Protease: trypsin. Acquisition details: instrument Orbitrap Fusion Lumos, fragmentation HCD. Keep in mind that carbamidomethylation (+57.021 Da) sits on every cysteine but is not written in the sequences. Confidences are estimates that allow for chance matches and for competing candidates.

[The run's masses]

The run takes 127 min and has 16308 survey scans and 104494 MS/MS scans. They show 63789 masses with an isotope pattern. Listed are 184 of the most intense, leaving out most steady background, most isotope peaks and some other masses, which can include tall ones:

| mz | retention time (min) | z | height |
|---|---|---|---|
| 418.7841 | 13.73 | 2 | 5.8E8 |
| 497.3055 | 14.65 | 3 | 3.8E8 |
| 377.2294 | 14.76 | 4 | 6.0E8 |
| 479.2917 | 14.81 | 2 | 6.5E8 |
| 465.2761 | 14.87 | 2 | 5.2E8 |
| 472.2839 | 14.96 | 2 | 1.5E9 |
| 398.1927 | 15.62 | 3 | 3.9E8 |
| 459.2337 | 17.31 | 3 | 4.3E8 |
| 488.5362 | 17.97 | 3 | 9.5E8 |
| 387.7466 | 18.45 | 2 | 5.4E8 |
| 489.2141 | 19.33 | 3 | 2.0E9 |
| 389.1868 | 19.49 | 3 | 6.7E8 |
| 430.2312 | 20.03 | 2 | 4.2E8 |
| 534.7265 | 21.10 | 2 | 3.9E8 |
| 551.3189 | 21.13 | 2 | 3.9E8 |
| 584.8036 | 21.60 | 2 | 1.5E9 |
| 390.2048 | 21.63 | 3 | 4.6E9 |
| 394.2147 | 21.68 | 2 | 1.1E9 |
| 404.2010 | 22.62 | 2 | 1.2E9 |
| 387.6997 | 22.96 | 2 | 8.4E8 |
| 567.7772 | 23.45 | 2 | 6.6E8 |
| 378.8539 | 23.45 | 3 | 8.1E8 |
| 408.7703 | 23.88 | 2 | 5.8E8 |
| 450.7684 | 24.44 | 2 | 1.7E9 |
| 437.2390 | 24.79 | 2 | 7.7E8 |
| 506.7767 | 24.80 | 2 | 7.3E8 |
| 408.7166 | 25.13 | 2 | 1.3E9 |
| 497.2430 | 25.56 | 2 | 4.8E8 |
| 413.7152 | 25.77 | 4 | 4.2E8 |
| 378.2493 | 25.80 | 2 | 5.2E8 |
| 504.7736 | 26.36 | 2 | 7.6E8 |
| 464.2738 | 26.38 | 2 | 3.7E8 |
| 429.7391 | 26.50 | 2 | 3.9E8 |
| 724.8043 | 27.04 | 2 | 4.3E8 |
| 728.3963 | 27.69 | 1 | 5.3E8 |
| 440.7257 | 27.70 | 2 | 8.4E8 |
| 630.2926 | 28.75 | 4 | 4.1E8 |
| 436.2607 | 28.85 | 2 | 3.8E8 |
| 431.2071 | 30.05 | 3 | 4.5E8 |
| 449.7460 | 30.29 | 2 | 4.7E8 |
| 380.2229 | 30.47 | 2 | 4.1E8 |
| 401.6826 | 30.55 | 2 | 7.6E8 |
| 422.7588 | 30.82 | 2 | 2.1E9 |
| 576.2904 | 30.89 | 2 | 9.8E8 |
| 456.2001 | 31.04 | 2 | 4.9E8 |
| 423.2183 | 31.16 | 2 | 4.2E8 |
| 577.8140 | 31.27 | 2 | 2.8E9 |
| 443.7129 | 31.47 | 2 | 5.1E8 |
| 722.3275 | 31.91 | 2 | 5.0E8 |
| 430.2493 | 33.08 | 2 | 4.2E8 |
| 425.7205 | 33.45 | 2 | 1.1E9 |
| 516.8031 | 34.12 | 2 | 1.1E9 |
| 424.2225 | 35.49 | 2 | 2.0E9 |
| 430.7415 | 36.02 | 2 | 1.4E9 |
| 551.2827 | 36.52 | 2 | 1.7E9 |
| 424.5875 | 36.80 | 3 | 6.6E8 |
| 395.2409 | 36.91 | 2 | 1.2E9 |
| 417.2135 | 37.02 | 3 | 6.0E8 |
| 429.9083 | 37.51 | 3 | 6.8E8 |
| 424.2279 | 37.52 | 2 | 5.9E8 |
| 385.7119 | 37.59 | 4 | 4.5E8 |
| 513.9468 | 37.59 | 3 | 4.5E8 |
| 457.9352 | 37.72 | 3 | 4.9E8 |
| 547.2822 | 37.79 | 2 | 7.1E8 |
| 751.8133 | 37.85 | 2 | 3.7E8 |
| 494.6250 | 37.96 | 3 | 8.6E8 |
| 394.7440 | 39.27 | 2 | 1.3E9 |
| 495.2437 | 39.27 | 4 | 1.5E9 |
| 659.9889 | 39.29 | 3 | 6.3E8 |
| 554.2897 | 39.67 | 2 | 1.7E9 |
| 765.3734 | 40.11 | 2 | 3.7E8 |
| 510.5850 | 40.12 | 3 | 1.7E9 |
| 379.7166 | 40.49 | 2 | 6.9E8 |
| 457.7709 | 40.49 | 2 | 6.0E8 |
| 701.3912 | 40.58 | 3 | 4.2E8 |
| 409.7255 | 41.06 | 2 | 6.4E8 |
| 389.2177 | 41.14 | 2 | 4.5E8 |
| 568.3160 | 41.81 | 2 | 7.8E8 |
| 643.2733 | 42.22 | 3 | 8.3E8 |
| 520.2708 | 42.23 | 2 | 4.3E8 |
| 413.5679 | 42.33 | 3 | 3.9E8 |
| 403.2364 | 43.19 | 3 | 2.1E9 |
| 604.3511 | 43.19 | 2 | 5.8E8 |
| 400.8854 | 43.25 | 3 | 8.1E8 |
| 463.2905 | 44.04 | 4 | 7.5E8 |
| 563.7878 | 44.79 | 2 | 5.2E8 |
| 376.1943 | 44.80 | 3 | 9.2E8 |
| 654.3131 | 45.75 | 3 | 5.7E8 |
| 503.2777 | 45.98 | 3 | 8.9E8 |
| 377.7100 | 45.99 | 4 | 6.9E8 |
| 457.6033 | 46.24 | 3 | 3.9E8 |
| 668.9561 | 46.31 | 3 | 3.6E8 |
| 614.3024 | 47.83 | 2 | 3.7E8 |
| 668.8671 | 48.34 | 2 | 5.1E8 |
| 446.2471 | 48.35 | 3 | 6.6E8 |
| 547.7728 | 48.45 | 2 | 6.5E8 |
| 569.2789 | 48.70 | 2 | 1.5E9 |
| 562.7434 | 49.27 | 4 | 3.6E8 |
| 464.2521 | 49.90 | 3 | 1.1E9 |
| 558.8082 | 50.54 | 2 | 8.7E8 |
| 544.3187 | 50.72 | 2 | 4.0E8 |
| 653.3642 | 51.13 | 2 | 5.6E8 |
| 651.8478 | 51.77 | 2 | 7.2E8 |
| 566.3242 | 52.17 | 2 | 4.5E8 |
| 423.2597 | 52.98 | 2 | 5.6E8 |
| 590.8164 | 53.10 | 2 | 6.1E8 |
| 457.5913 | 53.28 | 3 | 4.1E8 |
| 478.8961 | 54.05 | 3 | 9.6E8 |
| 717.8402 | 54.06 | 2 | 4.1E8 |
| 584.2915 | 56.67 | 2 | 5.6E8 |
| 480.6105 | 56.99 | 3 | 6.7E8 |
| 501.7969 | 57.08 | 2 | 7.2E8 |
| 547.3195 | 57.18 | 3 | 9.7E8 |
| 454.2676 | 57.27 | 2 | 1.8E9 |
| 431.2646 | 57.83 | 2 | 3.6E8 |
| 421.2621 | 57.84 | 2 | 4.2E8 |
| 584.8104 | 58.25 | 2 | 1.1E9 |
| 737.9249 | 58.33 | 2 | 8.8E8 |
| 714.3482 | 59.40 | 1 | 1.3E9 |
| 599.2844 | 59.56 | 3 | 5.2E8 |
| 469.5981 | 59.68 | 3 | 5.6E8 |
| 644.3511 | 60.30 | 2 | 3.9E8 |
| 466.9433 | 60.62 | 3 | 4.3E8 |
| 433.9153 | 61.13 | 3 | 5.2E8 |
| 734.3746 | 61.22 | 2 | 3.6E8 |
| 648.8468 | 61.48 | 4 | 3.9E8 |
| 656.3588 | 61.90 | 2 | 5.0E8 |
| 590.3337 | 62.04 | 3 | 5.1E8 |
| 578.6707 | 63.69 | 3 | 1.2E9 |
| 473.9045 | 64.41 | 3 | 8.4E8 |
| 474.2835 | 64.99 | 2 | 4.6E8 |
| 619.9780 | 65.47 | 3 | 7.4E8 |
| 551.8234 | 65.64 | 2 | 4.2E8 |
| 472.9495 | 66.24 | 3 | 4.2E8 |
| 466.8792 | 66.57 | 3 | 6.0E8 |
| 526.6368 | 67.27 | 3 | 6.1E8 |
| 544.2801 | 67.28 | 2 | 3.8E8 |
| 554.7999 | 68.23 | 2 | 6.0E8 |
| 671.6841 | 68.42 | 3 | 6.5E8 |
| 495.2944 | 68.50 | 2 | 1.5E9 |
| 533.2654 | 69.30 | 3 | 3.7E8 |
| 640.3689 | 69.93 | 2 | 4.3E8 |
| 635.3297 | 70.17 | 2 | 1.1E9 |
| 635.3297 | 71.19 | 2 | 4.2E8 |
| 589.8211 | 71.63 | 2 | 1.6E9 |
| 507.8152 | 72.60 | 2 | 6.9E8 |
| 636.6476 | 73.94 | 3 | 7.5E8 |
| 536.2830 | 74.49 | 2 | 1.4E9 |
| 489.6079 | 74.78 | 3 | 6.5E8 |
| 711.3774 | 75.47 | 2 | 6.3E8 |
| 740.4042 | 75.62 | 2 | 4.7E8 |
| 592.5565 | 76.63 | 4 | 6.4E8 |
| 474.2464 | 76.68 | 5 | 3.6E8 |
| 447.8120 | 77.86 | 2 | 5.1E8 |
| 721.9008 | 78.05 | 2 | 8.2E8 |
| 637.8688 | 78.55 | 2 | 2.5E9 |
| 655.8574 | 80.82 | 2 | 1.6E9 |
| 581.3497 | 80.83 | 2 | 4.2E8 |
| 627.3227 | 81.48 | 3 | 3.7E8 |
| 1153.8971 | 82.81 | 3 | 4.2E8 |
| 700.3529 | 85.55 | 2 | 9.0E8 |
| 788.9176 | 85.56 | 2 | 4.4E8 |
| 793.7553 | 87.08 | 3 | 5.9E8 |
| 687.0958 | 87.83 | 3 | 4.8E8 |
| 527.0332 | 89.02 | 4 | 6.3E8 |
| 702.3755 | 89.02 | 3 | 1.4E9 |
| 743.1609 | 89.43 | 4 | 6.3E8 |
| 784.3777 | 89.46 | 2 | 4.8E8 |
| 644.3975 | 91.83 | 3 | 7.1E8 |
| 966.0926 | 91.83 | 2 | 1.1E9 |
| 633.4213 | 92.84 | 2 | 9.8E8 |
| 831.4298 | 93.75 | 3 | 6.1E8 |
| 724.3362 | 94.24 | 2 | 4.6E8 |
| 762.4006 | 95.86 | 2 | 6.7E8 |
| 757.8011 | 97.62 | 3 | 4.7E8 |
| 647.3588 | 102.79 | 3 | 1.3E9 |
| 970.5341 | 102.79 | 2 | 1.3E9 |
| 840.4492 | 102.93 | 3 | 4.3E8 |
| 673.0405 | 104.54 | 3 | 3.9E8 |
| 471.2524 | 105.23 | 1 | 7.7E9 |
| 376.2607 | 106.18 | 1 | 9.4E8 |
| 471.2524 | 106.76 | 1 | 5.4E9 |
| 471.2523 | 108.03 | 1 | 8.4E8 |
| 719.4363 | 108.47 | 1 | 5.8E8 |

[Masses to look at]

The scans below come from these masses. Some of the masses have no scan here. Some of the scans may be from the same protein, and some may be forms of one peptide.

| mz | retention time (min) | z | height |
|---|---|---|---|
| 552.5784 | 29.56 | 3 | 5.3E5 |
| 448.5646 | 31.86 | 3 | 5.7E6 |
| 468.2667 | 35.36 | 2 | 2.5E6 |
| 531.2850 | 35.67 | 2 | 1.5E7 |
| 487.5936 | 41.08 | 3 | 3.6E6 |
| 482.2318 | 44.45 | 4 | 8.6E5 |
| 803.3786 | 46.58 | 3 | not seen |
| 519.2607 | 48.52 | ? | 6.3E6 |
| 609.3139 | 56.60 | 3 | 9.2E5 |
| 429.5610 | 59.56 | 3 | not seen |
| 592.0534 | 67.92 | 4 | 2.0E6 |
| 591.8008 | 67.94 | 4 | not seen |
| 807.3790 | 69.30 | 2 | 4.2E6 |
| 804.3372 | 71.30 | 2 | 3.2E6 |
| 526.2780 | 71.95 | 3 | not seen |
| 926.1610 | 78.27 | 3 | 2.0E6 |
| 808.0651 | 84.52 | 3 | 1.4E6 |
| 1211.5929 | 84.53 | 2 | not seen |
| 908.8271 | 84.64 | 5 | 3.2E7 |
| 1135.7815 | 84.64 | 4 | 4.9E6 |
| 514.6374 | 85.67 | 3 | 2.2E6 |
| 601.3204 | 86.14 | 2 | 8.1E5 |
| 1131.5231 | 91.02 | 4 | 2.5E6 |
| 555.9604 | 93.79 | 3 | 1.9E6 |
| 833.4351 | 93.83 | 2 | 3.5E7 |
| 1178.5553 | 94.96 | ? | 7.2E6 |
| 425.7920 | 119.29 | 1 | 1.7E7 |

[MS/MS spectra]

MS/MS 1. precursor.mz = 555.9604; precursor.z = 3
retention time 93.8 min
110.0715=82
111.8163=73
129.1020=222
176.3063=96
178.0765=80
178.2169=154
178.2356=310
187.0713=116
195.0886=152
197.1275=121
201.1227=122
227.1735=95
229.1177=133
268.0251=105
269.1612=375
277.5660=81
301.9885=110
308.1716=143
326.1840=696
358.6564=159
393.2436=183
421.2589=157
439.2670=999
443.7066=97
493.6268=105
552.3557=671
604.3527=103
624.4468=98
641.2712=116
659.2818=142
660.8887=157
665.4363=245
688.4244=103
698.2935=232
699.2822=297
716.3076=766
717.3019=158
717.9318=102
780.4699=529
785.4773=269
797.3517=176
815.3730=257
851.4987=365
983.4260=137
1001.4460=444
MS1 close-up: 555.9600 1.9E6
Call: QLACGEGVADLIIGHL (0.99)
Fragment ions:
mz,ion
110.0715,imm H
187.0713,internal-GE
195.0886,internal-GH
201.1227,internal-DL-CO
229.1177,internal-DL
269.1612,y2
308.1716,y3-H2O
326.1840,y3
421.2589,y4-H2O
439.2670,y4
552.3557,y5
641.2712,b6-H2O
659.2818,b6
665.4363,y6
698.2935,b7-H2O
699.2822,b7-NH3
716.3076,b7
780.4699,y7
797.3517,b8-H2O
815.3730,b8
851.4987,y8
983.4260,b10-H2O
1001.4460,b10

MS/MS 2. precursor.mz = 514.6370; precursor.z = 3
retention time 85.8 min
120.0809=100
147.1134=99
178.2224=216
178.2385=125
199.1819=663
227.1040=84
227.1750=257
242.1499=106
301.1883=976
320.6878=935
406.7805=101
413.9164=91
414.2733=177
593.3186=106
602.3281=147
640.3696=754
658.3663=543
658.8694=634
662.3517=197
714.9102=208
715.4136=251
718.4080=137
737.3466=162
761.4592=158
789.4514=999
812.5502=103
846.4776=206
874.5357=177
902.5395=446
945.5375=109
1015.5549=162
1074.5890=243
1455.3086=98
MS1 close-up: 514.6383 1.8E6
Call: LLLQEVALPEIPGK plus a sodium ion in place of a proton (+21.982 Da), site not determined (0.90)
Fragment ions:
mz,ion
147.1134,y1
199.1819,a2
227.1040,internal-PE
227.1750,b2
242.1499,internal-LQ
301.1883,y3
320.6878,y6++
414.2733,y4
640.3696,y6
658.3663,y12++
658.8694,y12++ isotope
714.9102,y13++
715.4136,y13++ isotope
718.4080,b6
761.4592,a7
789.4514,b7
874.5357,a8
902.5395,b8
1074.5890,y10

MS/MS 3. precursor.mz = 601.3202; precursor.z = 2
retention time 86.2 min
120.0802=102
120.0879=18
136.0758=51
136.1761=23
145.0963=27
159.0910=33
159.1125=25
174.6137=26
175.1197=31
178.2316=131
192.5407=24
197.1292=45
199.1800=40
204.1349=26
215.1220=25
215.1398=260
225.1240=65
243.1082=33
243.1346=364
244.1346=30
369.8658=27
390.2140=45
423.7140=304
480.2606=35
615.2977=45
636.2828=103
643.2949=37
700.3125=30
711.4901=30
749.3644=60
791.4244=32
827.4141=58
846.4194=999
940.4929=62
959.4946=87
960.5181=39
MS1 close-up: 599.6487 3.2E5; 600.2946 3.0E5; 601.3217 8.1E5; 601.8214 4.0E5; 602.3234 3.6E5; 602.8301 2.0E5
Call: ELIPLDMWGK (0.99)
Fragment ions:
mz,ion
159.0910,imm W
204.1349,y2
215.1398,a2
225.1240,b2-H2O
243.1346,b2
390.2140,y3
423.7140,y7++
480.2606,y8++
636.2828,y5
643.2949,internal-PLDMW
700.3125,internal-PLDMWG
749.3644,y6
846.4194,y7

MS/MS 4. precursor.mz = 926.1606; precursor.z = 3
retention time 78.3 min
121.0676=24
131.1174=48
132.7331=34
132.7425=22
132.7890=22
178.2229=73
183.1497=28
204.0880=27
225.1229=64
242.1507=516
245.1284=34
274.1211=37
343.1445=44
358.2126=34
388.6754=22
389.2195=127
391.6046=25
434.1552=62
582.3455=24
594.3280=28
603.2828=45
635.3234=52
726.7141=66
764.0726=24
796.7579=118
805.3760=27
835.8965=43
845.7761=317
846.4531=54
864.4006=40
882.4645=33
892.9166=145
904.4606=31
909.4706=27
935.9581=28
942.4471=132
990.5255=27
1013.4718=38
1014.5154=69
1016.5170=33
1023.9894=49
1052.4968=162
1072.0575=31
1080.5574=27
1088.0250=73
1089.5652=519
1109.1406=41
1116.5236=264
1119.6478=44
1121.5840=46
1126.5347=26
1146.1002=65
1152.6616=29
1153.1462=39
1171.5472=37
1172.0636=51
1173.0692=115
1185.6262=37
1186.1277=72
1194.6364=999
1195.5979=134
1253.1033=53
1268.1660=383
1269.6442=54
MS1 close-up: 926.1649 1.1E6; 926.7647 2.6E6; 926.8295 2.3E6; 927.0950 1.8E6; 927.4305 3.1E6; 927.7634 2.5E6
Call: LQFPLPTSQRPLEPGTPHWANYVK (0.90)
Fragment ions:
mz,ion
225.1229,b2-NH3
242.1507,b2
245.1284,internal-FP
358.2126,internal-FPL
389.2195,b3
594.3280,y5
635.3234,y11++
796.7579,y21+++
845.7761,y22+++
990.5255,y17++
1014.5154,y8
1080.5574,y19-H2O++
1089.5652,y19++
1146.1002,y20++
1185.6262,y21-H2O++
1186.1277,y21-NH3++
1194.6364,y21++
1268.1660,y22++
1269.6442,y11

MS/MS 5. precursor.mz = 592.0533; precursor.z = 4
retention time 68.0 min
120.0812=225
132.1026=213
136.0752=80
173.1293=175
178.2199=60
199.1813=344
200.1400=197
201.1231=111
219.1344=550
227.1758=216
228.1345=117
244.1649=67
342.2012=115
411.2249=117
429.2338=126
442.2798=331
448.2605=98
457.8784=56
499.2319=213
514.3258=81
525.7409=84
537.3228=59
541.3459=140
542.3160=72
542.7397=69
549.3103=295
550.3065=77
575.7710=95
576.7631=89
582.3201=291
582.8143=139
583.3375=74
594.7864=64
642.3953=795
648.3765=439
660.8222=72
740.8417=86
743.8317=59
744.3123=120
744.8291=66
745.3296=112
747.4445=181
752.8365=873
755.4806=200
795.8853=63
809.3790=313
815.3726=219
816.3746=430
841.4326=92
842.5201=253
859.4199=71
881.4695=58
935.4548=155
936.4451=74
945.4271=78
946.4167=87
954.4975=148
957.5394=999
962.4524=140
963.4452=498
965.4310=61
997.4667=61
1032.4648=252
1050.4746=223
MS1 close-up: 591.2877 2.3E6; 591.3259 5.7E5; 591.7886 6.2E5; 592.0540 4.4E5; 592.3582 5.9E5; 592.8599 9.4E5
Call: RTGTLQSHFCNSDLVVTGMIK at M+1 (0.90)
Fragment ions:
mz,ion
120.0812,imm F
448.2605,y4
549.3103,y5
594.7864,b10++
648.3765,y6
743.8317,b13-H2O++
747.4445,y7
752.8365,b13++
809.3790,b14++
842.5201,y8-H2O
881.4695,b8
957.5394,y9-H2O

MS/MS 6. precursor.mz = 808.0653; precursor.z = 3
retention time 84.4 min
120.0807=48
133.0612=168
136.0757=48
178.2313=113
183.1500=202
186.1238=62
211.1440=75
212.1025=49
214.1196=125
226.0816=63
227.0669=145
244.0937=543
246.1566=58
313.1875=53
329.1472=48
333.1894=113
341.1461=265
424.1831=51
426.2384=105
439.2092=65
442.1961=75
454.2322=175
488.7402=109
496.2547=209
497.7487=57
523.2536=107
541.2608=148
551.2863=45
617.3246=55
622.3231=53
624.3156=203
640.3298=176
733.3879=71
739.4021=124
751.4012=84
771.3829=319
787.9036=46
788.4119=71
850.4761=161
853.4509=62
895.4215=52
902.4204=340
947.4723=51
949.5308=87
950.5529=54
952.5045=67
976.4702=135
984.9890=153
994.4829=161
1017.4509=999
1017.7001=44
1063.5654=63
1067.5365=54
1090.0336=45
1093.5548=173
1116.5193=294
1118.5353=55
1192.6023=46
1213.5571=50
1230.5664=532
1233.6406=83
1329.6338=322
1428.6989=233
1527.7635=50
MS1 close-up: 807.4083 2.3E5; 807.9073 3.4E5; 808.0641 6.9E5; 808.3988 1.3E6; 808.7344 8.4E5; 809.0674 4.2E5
Call: DQPIPNETVVVNVDMFQYSAR (0.99)
Fragment ions:
mz,ion
120.0807,imm F
136.0757,imm Y
183.1500,internal-PI-CO
186.1238,internal-VN-CO
211.1440,internal-PI
212.1025,internal-PN
214.1196,internal-VN
226.0816,b2-H2O
227.0669,b2-NH3
244.0937,b2
246.1566,y2
313.1875,internal-VVN
329.1472,internal-NVD
333.1894,y3
341.1461,b3
426.2384,a4
442.1961,internal-PNET
454.2322,b4
496.2547,y4
541.2608,internal-PNETV
551.2863,b5
624.3156,y5
640.3298,internal-PNETVV
771.3829,y6
895.4215,b8
902.4204,y7
976.4702,b9-H2O
984.9890,y17++
994.4829,b9
1017.4509,y8
1093.5548,b10
1116.5193,y9
1230.5664,y10
1329.6338,y11
1428.6989,y12
1527.7635,y13

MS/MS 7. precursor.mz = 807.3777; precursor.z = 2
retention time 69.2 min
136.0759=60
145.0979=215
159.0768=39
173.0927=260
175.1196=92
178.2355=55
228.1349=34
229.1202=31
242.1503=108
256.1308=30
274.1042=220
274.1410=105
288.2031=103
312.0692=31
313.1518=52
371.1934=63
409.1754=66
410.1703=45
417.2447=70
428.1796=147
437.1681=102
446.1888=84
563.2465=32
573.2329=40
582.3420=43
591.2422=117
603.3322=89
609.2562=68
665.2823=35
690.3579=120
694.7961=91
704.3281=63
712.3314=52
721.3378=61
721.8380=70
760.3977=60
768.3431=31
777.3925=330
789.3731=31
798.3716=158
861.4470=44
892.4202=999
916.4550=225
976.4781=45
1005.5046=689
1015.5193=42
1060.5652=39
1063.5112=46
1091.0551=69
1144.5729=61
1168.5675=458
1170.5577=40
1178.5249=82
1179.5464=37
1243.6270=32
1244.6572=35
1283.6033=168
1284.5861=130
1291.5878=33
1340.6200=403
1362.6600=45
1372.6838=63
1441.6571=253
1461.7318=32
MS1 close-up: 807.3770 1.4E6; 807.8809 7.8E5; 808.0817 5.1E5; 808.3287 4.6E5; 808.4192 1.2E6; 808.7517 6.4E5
Call: TATGDYIDSSWELR (0.99)
Fragment ions:
mz,ion
136.0759,imm Y
145.0979,a2
159.0768,internal-TG
173.0927,b2
175.1196,y1
229.1202,internal-ID
256.1308,b3-H2O
274.1042,internal-TGD
274.1410,b3
288.2031,y2
313.1518,b4-H2O
417.2447,y3
428.1796,b5-H2O
437.1681,internal-TGDY
446.1888,b5
591.2422,b6-H2O
603.3322,y4
609.2562,b6
690.3579,y5
704.3281,b7-H2O
712.3314,y12-H2O++
721.3378,y12++
721.8380,y12++ isotope
777.3925,y6
798.3716,p-H2O++
892.4202,y7
1005.5046,y8
1168.5675,y9
1283.6033,y10
1340.6200,y11
1441.6571,y12
Another precursor seems to contribute: IQDSPVAHLVAIDSDTGEVTAQR [z=3] - b2 242.1503, y7 760.3977, y8 861.4470, y9 976.4781, y10 1063.5112, y13 1362.6600, y14 1461.7318

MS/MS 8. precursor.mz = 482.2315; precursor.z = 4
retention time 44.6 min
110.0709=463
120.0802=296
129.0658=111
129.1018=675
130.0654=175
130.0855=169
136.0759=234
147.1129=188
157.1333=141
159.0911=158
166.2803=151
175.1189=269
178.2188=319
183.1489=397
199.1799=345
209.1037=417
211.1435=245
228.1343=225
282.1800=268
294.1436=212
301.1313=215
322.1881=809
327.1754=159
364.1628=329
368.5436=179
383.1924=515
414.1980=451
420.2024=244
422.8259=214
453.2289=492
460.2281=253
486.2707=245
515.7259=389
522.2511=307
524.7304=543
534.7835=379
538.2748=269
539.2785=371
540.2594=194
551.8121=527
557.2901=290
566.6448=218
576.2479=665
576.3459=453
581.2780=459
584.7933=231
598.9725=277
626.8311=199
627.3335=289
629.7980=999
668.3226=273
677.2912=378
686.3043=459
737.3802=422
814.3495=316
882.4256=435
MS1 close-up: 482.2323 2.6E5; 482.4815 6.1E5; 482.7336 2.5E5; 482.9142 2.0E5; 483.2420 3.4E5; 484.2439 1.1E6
Call: AHLMSQPLAYHTPDCGK (0.99)
Fragment ions:
mz,ion
110.0709,imm H
129.1018,y1-H2O
130.0855,y1-NH3
136.0759,imm Y
147.1129,y1
183.1489,internal-PL-CO
209.1037,b2
211.1435,internal-PL
282.1800,internal-PLA
301.1313,internal-YH
322.1881,b3
364.1628,y3
383.1924,b7++
420.2024,y11+++
453.2289,b4
515.7259,y9-H2O++
522.2511,b5-H2O
524.7304,y9++
540.2594,b5
576.2479,y5
581.2780,y10++
629.7980,y11++
668.3226,b6
677.2912,y6
814.3495,y7

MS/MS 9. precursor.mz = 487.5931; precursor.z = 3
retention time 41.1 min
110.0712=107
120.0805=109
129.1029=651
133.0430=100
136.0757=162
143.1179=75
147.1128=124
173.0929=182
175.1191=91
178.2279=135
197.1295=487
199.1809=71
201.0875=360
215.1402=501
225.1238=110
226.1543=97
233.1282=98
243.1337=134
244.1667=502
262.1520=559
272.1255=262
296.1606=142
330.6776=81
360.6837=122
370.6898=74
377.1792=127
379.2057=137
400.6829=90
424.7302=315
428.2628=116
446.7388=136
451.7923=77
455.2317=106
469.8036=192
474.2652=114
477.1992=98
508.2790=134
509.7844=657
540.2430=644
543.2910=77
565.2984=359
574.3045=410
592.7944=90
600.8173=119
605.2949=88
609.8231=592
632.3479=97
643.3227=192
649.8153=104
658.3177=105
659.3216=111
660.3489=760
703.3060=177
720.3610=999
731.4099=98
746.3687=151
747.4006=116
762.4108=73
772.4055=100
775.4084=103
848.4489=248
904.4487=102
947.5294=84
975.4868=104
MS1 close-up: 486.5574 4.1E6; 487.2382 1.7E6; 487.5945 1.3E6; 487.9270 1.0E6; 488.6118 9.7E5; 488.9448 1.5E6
Call: ELAEAVKPDYTPK (0.99)
Fragment ions:
mz,ion
129.1029,y1-H2O
136.0757,imm Y
147.1128,y1
173.0929,internal-AE-CO
201.0875,internal-AE
215.1402,a2
225.1238,b2-H2O
226.1543,y2-H2O
243.1337,b2
244.1667,y2
272.1255,internal-AEA
296.1606,b3-H2O
360.6837,y6++
424.7302,y7++
474.2652,y8++
477.1992,internal-PDYT
508.2790,y4
509.7844,y9++
565.2984,y10-H2O++
574.3045,y10++
600.8173,y11-H2O++
605.2949,y5-H2O
609.8231,y11++
720.3610,y6
848.4489,y7
947.5294,y8
Another precursor seems to contribute: FLRENPYYDSR [z=3] - y1 175.1191, y2 262.1520, y3 377.1792, y4 540.2430, b5 660.3489, y5 703.3060

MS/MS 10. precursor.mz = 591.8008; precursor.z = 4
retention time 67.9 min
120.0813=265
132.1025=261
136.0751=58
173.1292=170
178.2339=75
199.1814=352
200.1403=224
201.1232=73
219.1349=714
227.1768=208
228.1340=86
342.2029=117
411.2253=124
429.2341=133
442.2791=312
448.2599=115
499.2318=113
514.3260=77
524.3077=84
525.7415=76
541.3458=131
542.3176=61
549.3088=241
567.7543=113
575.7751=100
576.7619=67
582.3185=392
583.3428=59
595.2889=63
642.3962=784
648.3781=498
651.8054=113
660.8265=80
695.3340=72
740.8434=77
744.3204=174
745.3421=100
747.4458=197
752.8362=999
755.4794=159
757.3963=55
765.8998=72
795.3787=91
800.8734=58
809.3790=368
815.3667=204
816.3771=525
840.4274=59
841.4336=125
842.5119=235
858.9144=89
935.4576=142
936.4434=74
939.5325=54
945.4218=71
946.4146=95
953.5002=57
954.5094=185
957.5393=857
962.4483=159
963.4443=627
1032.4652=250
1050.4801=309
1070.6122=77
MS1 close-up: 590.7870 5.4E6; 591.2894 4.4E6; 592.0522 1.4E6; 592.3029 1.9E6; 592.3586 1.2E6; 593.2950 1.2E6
Call: RTGTLQSHFCNSDLVVTGMIK (0.90)
Fragment ions:
mz,ion
120.0813,imm F
448.2599,y4
549.3088,y5
648.3781,y6
651.8054,b11++
744.3204,b13-NH3++
747.4458,y7
752.8362,b13++
809.3790,b14++
858.9144,b15++
957.5393,y9-H2O

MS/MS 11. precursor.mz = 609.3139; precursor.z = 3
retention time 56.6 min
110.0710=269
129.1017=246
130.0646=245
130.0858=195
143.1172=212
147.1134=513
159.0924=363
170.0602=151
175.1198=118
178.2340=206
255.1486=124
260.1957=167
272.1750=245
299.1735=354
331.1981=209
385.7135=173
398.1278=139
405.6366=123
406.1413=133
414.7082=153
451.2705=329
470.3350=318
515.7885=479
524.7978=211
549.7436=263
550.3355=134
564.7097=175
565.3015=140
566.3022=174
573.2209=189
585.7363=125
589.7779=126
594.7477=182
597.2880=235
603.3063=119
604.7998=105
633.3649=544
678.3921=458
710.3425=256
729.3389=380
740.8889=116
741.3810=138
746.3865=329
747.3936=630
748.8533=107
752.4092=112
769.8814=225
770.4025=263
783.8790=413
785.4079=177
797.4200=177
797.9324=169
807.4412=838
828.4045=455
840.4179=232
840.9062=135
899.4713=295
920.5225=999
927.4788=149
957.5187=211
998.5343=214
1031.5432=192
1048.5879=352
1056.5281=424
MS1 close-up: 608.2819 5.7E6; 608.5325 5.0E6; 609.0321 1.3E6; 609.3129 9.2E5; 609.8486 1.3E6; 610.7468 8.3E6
Call: EARPGSMVVEHPEFLK (0.98)
Fragment ions:
mz,ion
110.0710,imm H
129.1017,y1-H2O
130.0858,y1-NH3
147.1134,y1
260.1957,y2
385.7135,y6++
414.7082,b8++
566.3022,y15+++
597.2880,b11++
603.3063,p-H2O+++
633.3649,y5
710.3425,b13++
729.3389,b7
752.4092,y6-H2O
783.8790,b14++
828.4045,b8
840.4179,b15++
899.4713,y7
927.4788,b9
998.5343,y8
1056.5281,b10

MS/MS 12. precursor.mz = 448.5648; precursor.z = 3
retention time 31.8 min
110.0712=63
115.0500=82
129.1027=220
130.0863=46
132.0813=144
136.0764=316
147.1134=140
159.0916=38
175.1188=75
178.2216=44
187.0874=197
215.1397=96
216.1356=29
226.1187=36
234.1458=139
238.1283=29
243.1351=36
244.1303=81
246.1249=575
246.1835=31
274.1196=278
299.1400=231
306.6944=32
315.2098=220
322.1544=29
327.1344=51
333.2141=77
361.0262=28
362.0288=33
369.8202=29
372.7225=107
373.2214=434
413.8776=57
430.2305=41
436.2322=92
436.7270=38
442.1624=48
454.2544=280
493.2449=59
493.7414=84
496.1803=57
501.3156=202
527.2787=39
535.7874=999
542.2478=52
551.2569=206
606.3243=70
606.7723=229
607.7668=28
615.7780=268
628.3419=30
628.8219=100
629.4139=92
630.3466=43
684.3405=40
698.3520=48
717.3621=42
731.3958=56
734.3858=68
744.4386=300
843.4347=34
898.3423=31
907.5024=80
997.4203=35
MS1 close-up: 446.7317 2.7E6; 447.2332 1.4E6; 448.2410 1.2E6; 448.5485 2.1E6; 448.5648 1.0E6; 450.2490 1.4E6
Call: SWYYDKKPTR (0.99)
Fragment ions:
mz,ion
136.0764,imm Y
159.0916,imm W
175.1188,y1
216.1356,internal-DK-CO
244.1303,internal-DK
246.1249,a2
274.1196,b2
299.1400,internal-YY-CO
306.6944,y5-NH3++
315.2098,y5++
327.1344,internal-YY
372.7225,y6++
373.2214,y3
442.1624,internal-YYD
454.2544,y7++
501.3156,y4
527.2787,y8-NH3++
535.7874,y8++
628.8219,y9++
629.4139,y5
744.4386,y6
907.5024,y7

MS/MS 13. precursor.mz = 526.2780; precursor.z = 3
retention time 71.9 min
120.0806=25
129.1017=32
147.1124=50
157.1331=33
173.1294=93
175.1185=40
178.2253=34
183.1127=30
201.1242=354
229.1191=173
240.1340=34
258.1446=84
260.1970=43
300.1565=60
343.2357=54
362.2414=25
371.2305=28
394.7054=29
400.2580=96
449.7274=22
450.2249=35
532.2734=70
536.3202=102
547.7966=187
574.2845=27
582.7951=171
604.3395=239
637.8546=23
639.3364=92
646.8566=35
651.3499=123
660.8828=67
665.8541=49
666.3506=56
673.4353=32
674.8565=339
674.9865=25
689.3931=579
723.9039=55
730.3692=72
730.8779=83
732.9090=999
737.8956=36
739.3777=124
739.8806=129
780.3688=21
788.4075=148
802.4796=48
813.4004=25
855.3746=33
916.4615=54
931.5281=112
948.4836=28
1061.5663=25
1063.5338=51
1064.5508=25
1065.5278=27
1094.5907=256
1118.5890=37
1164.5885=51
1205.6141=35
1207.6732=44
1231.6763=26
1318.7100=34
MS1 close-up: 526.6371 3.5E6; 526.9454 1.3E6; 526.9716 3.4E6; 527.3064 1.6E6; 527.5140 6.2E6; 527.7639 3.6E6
Call: VEALTFQHN(+0.98)FLTR (0.99)
Fragment ions:
mz,ion
120.0806,imm F
175.1185,y1
201.1242,a2
229.1191,b2
300.1565,b3
394.7054,y6++
449.7274,y7-H2O++
450.2249,y7-NH3++
532.2734,y8++
536.3202,y4
574.2845,y9-NH3++
582.7951,y9++
639.3364,y10++
651.3499,y5
665.8541,y11-H2O++
666.3506,y11-H2O++ isotope
674.8565,y11++
730.3692,y12-H2O++
739.3777,y12++
739.8806,y12++ isotope
788.4075,y6
916.4615,y7
1063.5338,y8
1164.5885,y9

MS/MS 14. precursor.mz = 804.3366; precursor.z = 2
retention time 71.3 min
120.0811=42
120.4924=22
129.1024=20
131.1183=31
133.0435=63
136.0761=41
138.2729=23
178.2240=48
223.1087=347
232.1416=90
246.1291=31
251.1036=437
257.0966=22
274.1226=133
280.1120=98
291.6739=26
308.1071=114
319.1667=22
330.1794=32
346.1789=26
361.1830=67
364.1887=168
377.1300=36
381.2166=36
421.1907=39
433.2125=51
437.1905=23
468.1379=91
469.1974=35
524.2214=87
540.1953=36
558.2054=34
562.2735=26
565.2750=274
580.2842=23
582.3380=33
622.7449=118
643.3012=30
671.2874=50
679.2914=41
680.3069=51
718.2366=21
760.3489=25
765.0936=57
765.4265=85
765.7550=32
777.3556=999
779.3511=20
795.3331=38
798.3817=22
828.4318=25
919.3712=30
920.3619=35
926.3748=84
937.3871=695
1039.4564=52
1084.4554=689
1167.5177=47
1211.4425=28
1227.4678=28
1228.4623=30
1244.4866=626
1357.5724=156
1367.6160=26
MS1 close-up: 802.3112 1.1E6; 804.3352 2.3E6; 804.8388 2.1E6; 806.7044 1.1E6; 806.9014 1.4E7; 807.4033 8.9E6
Call: SYICFCPDGFEGR (0.99)
Fragment ions:
mz,ion
120.0811,imm F
133.0435,imm C(cam)
136.0761,imm Y
223.1087,a2
232.1416,y2
246.1291,internal-IC-CO
251.1036,b2
274.1226,internal-IC
280.1120,internal-CF-CO
308.1071,internal-CF
346.1789,b3-H2O
361.1830,y3
364.1887,b3
421.1907,internal-ICF
437.1905,internal-YIC
468.1379,internal-CFC
469.1974,y8++
524.2214,b4
565.2750,y5
622.7449,y10++
671.2874,b5
679.2914,y11++
680.3069,y6
777.3556,y7
795.3331,p-H2O++
919.3712,y8-H2O
920.3619,y8-NH3
937.3871,y8
1084.4554,y9
1227.4678,y10-NH3
1228.4623,y10-NH3 isotope
1244.4866,y10
1357.5724,y11

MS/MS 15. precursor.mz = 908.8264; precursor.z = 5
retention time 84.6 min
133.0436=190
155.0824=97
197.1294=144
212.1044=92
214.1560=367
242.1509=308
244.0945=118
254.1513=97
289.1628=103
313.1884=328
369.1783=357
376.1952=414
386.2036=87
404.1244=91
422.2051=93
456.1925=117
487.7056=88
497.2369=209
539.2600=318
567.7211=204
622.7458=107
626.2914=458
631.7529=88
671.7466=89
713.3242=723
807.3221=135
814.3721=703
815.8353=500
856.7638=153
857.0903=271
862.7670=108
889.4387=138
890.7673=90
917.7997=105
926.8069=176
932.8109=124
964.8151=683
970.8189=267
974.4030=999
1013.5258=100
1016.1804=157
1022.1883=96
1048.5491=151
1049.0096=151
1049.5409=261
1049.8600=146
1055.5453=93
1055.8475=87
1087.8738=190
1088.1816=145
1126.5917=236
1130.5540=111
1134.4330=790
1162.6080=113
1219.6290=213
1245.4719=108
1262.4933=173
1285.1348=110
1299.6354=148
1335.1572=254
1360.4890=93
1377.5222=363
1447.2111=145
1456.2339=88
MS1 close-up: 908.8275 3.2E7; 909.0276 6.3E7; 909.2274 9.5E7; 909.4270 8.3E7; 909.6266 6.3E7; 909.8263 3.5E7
Call: QLACGEGVADLIIGHLCIRHEENPINPGVDQCCTSSYSNR (0.90)
Fragment ions:
mz,ion
133.0436,imm C(cam)
155.0824,internal-PG
212.1044,internal-NP
214.1560,a2
242.1509,b2
244.0945,internal-EN
254.1513,internal-PGV
289.1628,y2
313.1884,b3
369.1783,internal-PGVD
376.1952,y3
404.1244,internal-DQC
456.1925,b4-NH3
487.7056,y8++
497.2369,internal-PGVDQ
539.2600,y4
567.7211,y9++
622.7458,y10-H2O++
626.2914,y5
631.7529,y10++
713.3242,y6
807.3221,y14-NH3++
814.3721,y7
815.8353,y14++
862.7670,b23+++
932.8109,b25+++
970.8189,b26+++
974.4030,y8
1022.1883,b28+++
1134.4330,y9
1245.4719,y10-NH3
1262.4933,y10
1285.1348,b23-NH3++
1360.4890,y11-NH3
1377.5222,y11
1447.2111,b26-NH3++

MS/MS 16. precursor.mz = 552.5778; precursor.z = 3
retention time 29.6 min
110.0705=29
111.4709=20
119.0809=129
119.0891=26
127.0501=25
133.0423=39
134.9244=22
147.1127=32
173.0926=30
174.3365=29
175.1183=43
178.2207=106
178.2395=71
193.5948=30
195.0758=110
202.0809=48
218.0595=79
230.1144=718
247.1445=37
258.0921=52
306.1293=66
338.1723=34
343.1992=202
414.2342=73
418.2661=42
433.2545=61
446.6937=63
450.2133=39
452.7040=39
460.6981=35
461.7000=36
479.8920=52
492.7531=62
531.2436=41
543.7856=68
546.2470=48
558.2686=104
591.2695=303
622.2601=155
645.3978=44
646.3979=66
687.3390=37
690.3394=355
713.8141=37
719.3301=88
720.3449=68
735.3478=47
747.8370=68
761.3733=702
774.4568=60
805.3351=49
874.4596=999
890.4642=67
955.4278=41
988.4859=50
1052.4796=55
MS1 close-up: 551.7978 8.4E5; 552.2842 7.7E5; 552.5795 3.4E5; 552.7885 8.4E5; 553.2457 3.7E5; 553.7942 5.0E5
Call: CGPCKPGYIGDQM(+15.99)R at M+1 (0.90)
Fragment ions:
mz,ion
133.0423,a1
175.1183,y1
218.0595,b2
450.2133,y3
460.6981,b8++
479.8920,y12+++
546.2470,p-H2O+++
622.2601,y5
719.3301,y12++
735.3478,y6
747.8370,y13++
955.4278,y8
988.4859,y9-CH4SO
1052.4796,y9

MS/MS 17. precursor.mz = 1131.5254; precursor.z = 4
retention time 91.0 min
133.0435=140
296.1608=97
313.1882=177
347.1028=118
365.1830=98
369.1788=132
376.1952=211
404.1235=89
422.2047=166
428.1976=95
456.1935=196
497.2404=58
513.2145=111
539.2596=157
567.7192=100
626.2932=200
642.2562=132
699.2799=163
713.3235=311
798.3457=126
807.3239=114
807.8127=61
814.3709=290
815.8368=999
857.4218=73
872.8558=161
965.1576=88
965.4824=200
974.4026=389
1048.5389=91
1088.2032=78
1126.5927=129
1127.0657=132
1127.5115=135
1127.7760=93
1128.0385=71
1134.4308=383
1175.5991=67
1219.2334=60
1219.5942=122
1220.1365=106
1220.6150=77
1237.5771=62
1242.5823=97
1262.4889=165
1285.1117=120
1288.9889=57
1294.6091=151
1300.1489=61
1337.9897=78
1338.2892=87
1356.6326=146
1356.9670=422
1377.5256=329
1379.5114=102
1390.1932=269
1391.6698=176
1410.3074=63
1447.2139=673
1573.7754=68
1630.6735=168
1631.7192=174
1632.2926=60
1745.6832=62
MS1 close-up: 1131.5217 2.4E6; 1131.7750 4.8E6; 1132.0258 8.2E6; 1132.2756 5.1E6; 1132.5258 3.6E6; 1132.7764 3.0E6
Relative to scan 15, the neutral mass is about 17.02 Da lighter. The peaks in common include that scan's y6, y7, y8, y9, y9++, y10, y11 and y14++. Shifted by that mass: scan 15's b3 to 296.1608.
Call: (-17.03)-QLACGEGVADLIIGHLCIRHEENPINPGVDQCCTSSYSNR (0.90)
Fragment ions:
mz,ion
133.0435,imm C(cam)
296.1608,b3
347.1028,internal-CGE
369.1788,internal-PGVD
376.1952,y3
404.1235,internal-DQC
428.1976,a4
456.1935,b4
497.2404,internal-PGVDQ
513.2145,b5
539.2596,y4
567.7192,y9++
626.2932,y5
642.2562,b6
699.2799,b7
713.3235,y6
798.3457,b8
807.3239,y14-NH3++
814.3709,y7
815.8368,y14++
872.8558,y15++
974.4026,y8
1134.4308,y9
1219.5942,b22-NH3++
1242.5823,y32+++
1262.4889,y10
1285.1117,b23++
1294.6091,y34+++
1356.6326,y36+++
1356.9670,y36+++ isotope
1377.5256,y11
1390.1932,b25++
1447.2139,b26++
1573.7754,b29++
1630.6735,y14

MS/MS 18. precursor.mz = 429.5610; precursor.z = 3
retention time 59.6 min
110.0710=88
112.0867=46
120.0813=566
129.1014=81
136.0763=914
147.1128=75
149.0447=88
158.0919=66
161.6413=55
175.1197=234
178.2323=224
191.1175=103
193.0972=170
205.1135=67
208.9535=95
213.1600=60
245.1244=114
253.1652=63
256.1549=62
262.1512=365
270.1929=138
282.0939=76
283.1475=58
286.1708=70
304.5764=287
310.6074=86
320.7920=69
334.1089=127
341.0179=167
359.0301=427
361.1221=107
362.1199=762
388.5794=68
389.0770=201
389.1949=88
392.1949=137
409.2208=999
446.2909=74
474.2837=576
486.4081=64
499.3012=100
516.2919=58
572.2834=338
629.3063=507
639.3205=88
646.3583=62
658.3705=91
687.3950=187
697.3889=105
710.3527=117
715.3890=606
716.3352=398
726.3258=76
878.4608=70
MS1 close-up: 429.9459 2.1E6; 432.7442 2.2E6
Call: LRFGPSGYFSR (0.99)
Fragment ions:
mz,ion
112.0867,imm R-NH3
120.0813,imm F
136.0763,imm Y
158.0919,y1-NH3
175.1197,y1
205.1135,y3++
245.1244,y2-NH3
253.1652,b2-NH3
262.1512,y2
270.1929,b2
286.1708,b5++
392.1949,y3-NH3
409.2208,y3
446.2909,a4
474.2837,b4
572.2834,y4
629.3063,y5
658.3705,b6
687.3950,a7
715.3890,b7
716.3352,y6
878.4608,b8

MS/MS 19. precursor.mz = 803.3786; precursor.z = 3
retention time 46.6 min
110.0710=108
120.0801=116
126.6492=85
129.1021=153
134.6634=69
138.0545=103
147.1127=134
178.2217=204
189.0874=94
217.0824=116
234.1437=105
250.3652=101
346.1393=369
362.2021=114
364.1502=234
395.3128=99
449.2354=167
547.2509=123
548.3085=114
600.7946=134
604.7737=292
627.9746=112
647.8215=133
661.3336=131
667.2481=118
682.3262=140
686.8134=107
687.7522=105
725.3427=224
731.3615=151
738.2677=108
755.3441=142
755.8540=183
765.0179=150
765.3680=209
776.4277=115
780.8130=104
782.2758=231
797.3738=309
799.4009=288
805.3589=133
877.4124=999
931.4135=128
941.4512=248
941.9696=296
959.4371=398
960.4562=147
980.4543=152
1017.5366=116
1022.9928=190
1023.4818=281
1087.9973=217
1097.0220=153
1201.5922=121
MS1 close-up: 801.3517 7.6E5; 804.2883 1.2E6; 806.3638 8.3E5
Call: DTFYKPFHGDIQCGGHVSGASK (0.99)
Fragment ions:
mz,ion
110.0710,imm H
120.0801,imm F
129.1021,y1-H2O
147.1127,y1
189.0874,a2
217.0824,b2
234.1437,y2
346.1393,b3-H2O
362.2021,y4
364.1502,b3
449.2354,y5
547.2509,b9++
548.3085,y6
600.7946,y12++
604.7737,b10++
682.3262,y19+++
686.8134,y14++
725.3427,b12++
755.3441,y15++
797.3738,p-H2O+++
799.4009,y9
805.3589,b13++
877.4124,y17++
941.4512,y18++
959.4371,y10
980.4543,b17++
1022.9928,y19++
1087.9973,b20++

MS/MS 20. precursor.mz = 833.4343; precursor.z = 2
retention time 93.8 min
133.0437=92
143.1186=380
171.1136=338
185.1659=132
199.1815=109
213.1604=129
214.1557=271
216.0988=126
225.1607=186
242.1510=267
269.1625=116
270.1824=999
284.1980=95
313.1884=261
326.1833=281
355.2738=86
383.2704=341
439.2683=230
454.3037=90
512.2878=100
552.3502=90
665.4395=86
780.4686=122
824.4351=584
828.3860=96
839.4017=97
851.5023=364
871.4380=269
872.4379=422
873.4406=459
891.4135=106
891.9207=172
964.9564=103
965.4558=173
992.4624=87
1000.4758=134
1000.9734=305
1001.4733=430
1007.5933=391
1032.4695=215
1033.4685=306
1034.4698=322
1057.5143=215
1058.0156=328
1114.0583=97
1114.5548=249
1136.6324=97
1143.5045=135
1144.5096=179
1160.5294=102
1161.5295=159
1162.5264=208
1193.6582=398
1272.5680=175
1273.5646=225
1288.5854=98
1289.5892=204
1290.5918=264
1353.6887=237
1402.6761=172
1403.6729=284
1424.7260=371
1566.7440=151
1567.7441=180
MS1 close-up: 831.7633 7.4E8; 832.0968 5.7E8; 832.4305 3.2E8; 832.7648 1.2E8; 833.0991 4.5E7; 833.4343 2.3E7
The same neutral mass as scan 1, in a different charge state and at about the same time. Shared peaks include scan 1's y2, y3, y4, y5, y6, y7 and y8.
Call: QLACGEGVADLIIGHL (0.95) or LQACGEGVADLIIGHL (0.05)
These differ by one swap of neighbours.
Fragment ions, taking the likeliest candidate:
mz,ion
133.0437,imm C(cam)
214.1557,a2
242.1510,b2
269.1625,y2
284.1980,internal-IIG
313.1884,b3
326.1833,y3
439.2683,y4
552.3502,y5
665.4395,y6
780.4686,y7
824.4351,p-H2O++
851.5023,y8
1007.5933,y10
1136.6324,y11
1193.6582,y12
1353.6887,y13
1424.7260,y14

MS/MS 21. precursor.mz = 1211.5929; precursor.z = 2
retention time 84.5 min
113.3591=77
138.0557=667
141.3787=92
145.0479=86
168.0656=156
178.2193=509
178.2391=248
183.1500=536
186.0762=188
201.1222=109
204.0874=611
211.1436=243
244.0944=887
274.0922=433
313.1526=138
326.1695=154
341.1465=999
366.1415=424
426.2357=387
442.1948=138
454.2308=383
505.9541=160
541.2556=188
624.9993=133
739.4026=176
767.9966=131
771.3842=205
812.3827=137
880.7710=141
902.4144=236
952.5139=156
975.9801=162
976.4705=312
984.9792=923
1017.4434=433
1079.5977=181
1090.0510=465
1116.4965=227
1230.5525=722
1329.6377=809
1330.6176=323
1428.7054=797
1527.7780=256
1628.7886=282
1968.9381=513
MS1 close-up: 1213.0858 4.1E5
The same neutral mass as scan 6, at another charge and at about the same time. Recurring here: that scan's y7, y8, y9, y10, y11, y12, y13 and y17++.
Call: DQPIPNETVVVNVDMFQYSAR (0.99)
Fragment ions:
mz,ion
183.1500,internal-PI-CO
201.1222,internal-TV
211.1436,internal-PI
244.0944,b2
313.1526,a3
341.1465,b3
426.2357,a4
442.1948,internal-PNET
454.2308,b4
771.3842,y6
902.4144,y7
975.9801,y17-H2O++
976.4705,b9-H2O
984.9792,y17++
1017.4434,y8
1090.0510,y19++
1116.4965,y9
1230.5525,y10
1329.6377,y11
1428.7054,y12
1527.7780,y13
1628.7886,y14
1968.9381,y17

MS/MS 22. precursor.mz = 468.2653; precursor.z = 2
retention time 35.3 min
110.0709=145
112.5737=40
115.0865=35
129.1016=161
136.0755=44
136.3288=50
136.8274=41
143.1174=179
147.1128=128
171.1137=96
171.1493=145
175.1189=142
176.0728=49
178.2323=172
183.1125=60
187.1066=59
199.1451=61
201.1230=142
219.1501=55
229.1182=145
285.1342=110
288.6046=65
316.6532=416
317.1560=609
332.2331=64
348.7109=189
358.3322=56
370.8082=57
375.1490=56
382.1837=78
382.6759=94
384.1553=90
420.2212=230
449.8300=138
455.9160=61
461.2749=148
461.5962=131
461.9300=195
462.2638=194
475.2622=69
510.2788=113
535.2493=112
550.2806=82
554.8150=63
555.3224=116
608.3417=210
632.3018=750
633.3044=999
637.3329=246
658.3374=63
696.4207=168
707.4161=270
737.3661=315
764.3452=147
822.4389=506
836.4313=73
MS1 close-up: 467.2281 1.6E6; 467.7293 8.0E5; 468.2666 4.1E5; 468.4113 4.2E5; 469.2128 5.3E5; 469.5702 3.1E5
Call: IDVFEKGK (0.99)
Fragment ions:
mz,ion
129.1016,y1-H2O
147.1128,y1
187.1066,y2-NH3
201.1230,a2
229.1182,b2
332.2331,y3
461.2749,y4
475.2622,b4
608.3417,y5
707.4161,y6
822.4389,y7

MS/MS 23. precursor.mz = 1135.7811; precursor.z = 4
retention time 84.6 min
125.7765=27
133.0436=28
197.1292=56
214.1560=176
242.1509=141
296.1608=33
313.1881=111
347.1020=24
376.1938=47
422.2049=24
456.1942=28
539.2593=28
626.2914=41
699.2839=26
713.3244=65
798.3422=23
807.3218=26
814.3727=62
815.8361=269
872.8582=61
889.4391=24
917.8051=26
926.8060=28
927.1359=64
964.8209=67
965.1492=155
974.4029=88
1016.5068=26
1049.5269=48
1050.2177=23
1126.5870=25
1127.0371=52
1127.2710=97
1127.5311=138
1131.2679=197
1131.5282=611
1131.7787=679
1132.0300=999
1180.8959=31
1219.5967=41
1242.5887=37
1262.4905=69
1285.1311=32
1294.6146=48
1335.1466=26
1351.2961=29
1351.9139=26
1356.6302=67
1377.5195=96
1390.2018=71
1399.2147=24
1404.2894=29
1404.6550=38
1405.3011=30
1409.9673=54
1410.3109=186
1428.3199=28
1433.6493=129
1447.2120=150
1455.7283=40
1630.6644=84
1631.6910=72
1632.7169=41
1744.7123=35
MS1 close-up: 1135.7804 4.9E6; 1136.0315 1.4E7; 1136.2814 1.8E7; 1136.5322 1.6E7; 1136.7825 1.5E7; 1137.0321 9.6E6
Same neutral mass as scan 15, in a different charge state and at about the same time. Shared peaks include that scan's y4, y5, y6, y7, y8, y10, y11 and y14++.
Call: QLACGEGVADLIIGHLCIRHEENPINPGVDQCCTSSYSNR (0.90)
Fragment ions:
mz,ion
133.0436,imm C(cam)
214.1560,a2
242.1509,b2
296.1608,b3-NH3
313.1881,b3
347.1020,internal-CGE
376.1938,y3
456.1942,b4-NH3
539.2593,y4
626.2914,y5
699.2839,b7-NH3
713.3244,y6
798.3422,b8-NH3
807.3218,y14-NH3++
814.3727,y7
815.8361,y14++
872.8582,y15++
974.4029,y8
1131.5282,p-NH3++++
1131.7787,p-NH3++++ isotope
1132.0300,p-NH3++++ 2nd isotope
1242.5887,y32+++
1262.4905,y10
1285.1311,b23-NH3++
1294.6146,y34+++
1356.6302,y36+++
1377.5195,y11
1390.2018,b25-NH3++
1409.9673,y37+++
1410.3109,y37+++ isotope
1433.6493,y38+++
1447.2120,b26-NH3++
1455.7283,b26++
1630.6644,y14
1744.7123,y15

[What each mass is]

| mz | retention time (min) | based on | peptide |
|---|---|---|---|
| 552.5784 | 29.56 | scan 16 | CGPCKPGYIGDQM(+15.99)R at M+1 |
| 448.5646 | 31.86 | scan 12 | SWYYDKKPTR |
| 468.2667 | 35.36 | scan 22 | IDVFEKGK |
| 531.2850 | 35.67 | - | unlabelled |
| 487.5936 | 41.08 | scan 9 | ELAEAVKPDYTPK |
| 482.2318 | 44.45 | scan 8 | AHLMSQPLAYHTPDCGK |
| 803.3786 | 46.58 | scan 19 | DTFYKPFHGDIQCGGHVSGASK |
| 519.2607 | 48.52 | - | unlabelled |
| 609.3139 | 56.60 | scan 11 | EARPGSMVVEHPEFLK |
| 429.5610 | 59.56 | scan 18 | LRFGPSGYFSR |
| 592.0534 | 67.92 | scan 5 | RTGTLQSHFCNSDLVVTGMIK at M+1 |
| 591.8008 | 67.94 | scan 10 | RTGTLQSHFCNSDLVVTGMIK |
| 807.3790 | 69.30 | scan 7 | TATGDYIDSSWELR |
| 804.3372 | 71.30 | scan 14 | SYICFCPDGFEGR |
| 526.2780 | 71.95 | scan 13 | VEALTFQHN(+0.98)FLTR |
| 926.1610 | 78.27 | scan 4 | LQFPLPTSQRPLEPGTPHWANYVK |
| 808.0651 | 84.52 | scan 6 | DQPIPNETVVVNVDMFQYSAR |
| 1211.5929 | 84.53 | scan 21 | DQPIPNETVVVNVDMFQYSAR |
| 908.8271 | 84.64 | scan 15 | QLACGEGVADLIIGHLCIRHEENPINPGVDQCCTSSYSNR |
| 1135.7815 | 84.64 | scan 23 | QLACGEGVADLIIGHLCIRHEENPINPGVDQCCTSSYSNR |
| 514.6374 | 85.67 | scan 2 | LLLQEVALPEIPGK and a sodium ion in place of a proton (+21.982 Da), position not fixed by the fragments |
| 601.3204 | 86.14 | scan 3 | ELIPLDMWGK |
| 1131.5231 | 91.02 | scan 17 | (-17.03)-QLACGEGVADLIIGHLCIRHEENPINPGVDQCCTSSYSNR |
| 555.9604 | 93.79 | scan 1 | QLACGEGVADLIIGHL |
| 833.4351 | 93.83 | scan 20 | QLACGEGVADLIIGHL |
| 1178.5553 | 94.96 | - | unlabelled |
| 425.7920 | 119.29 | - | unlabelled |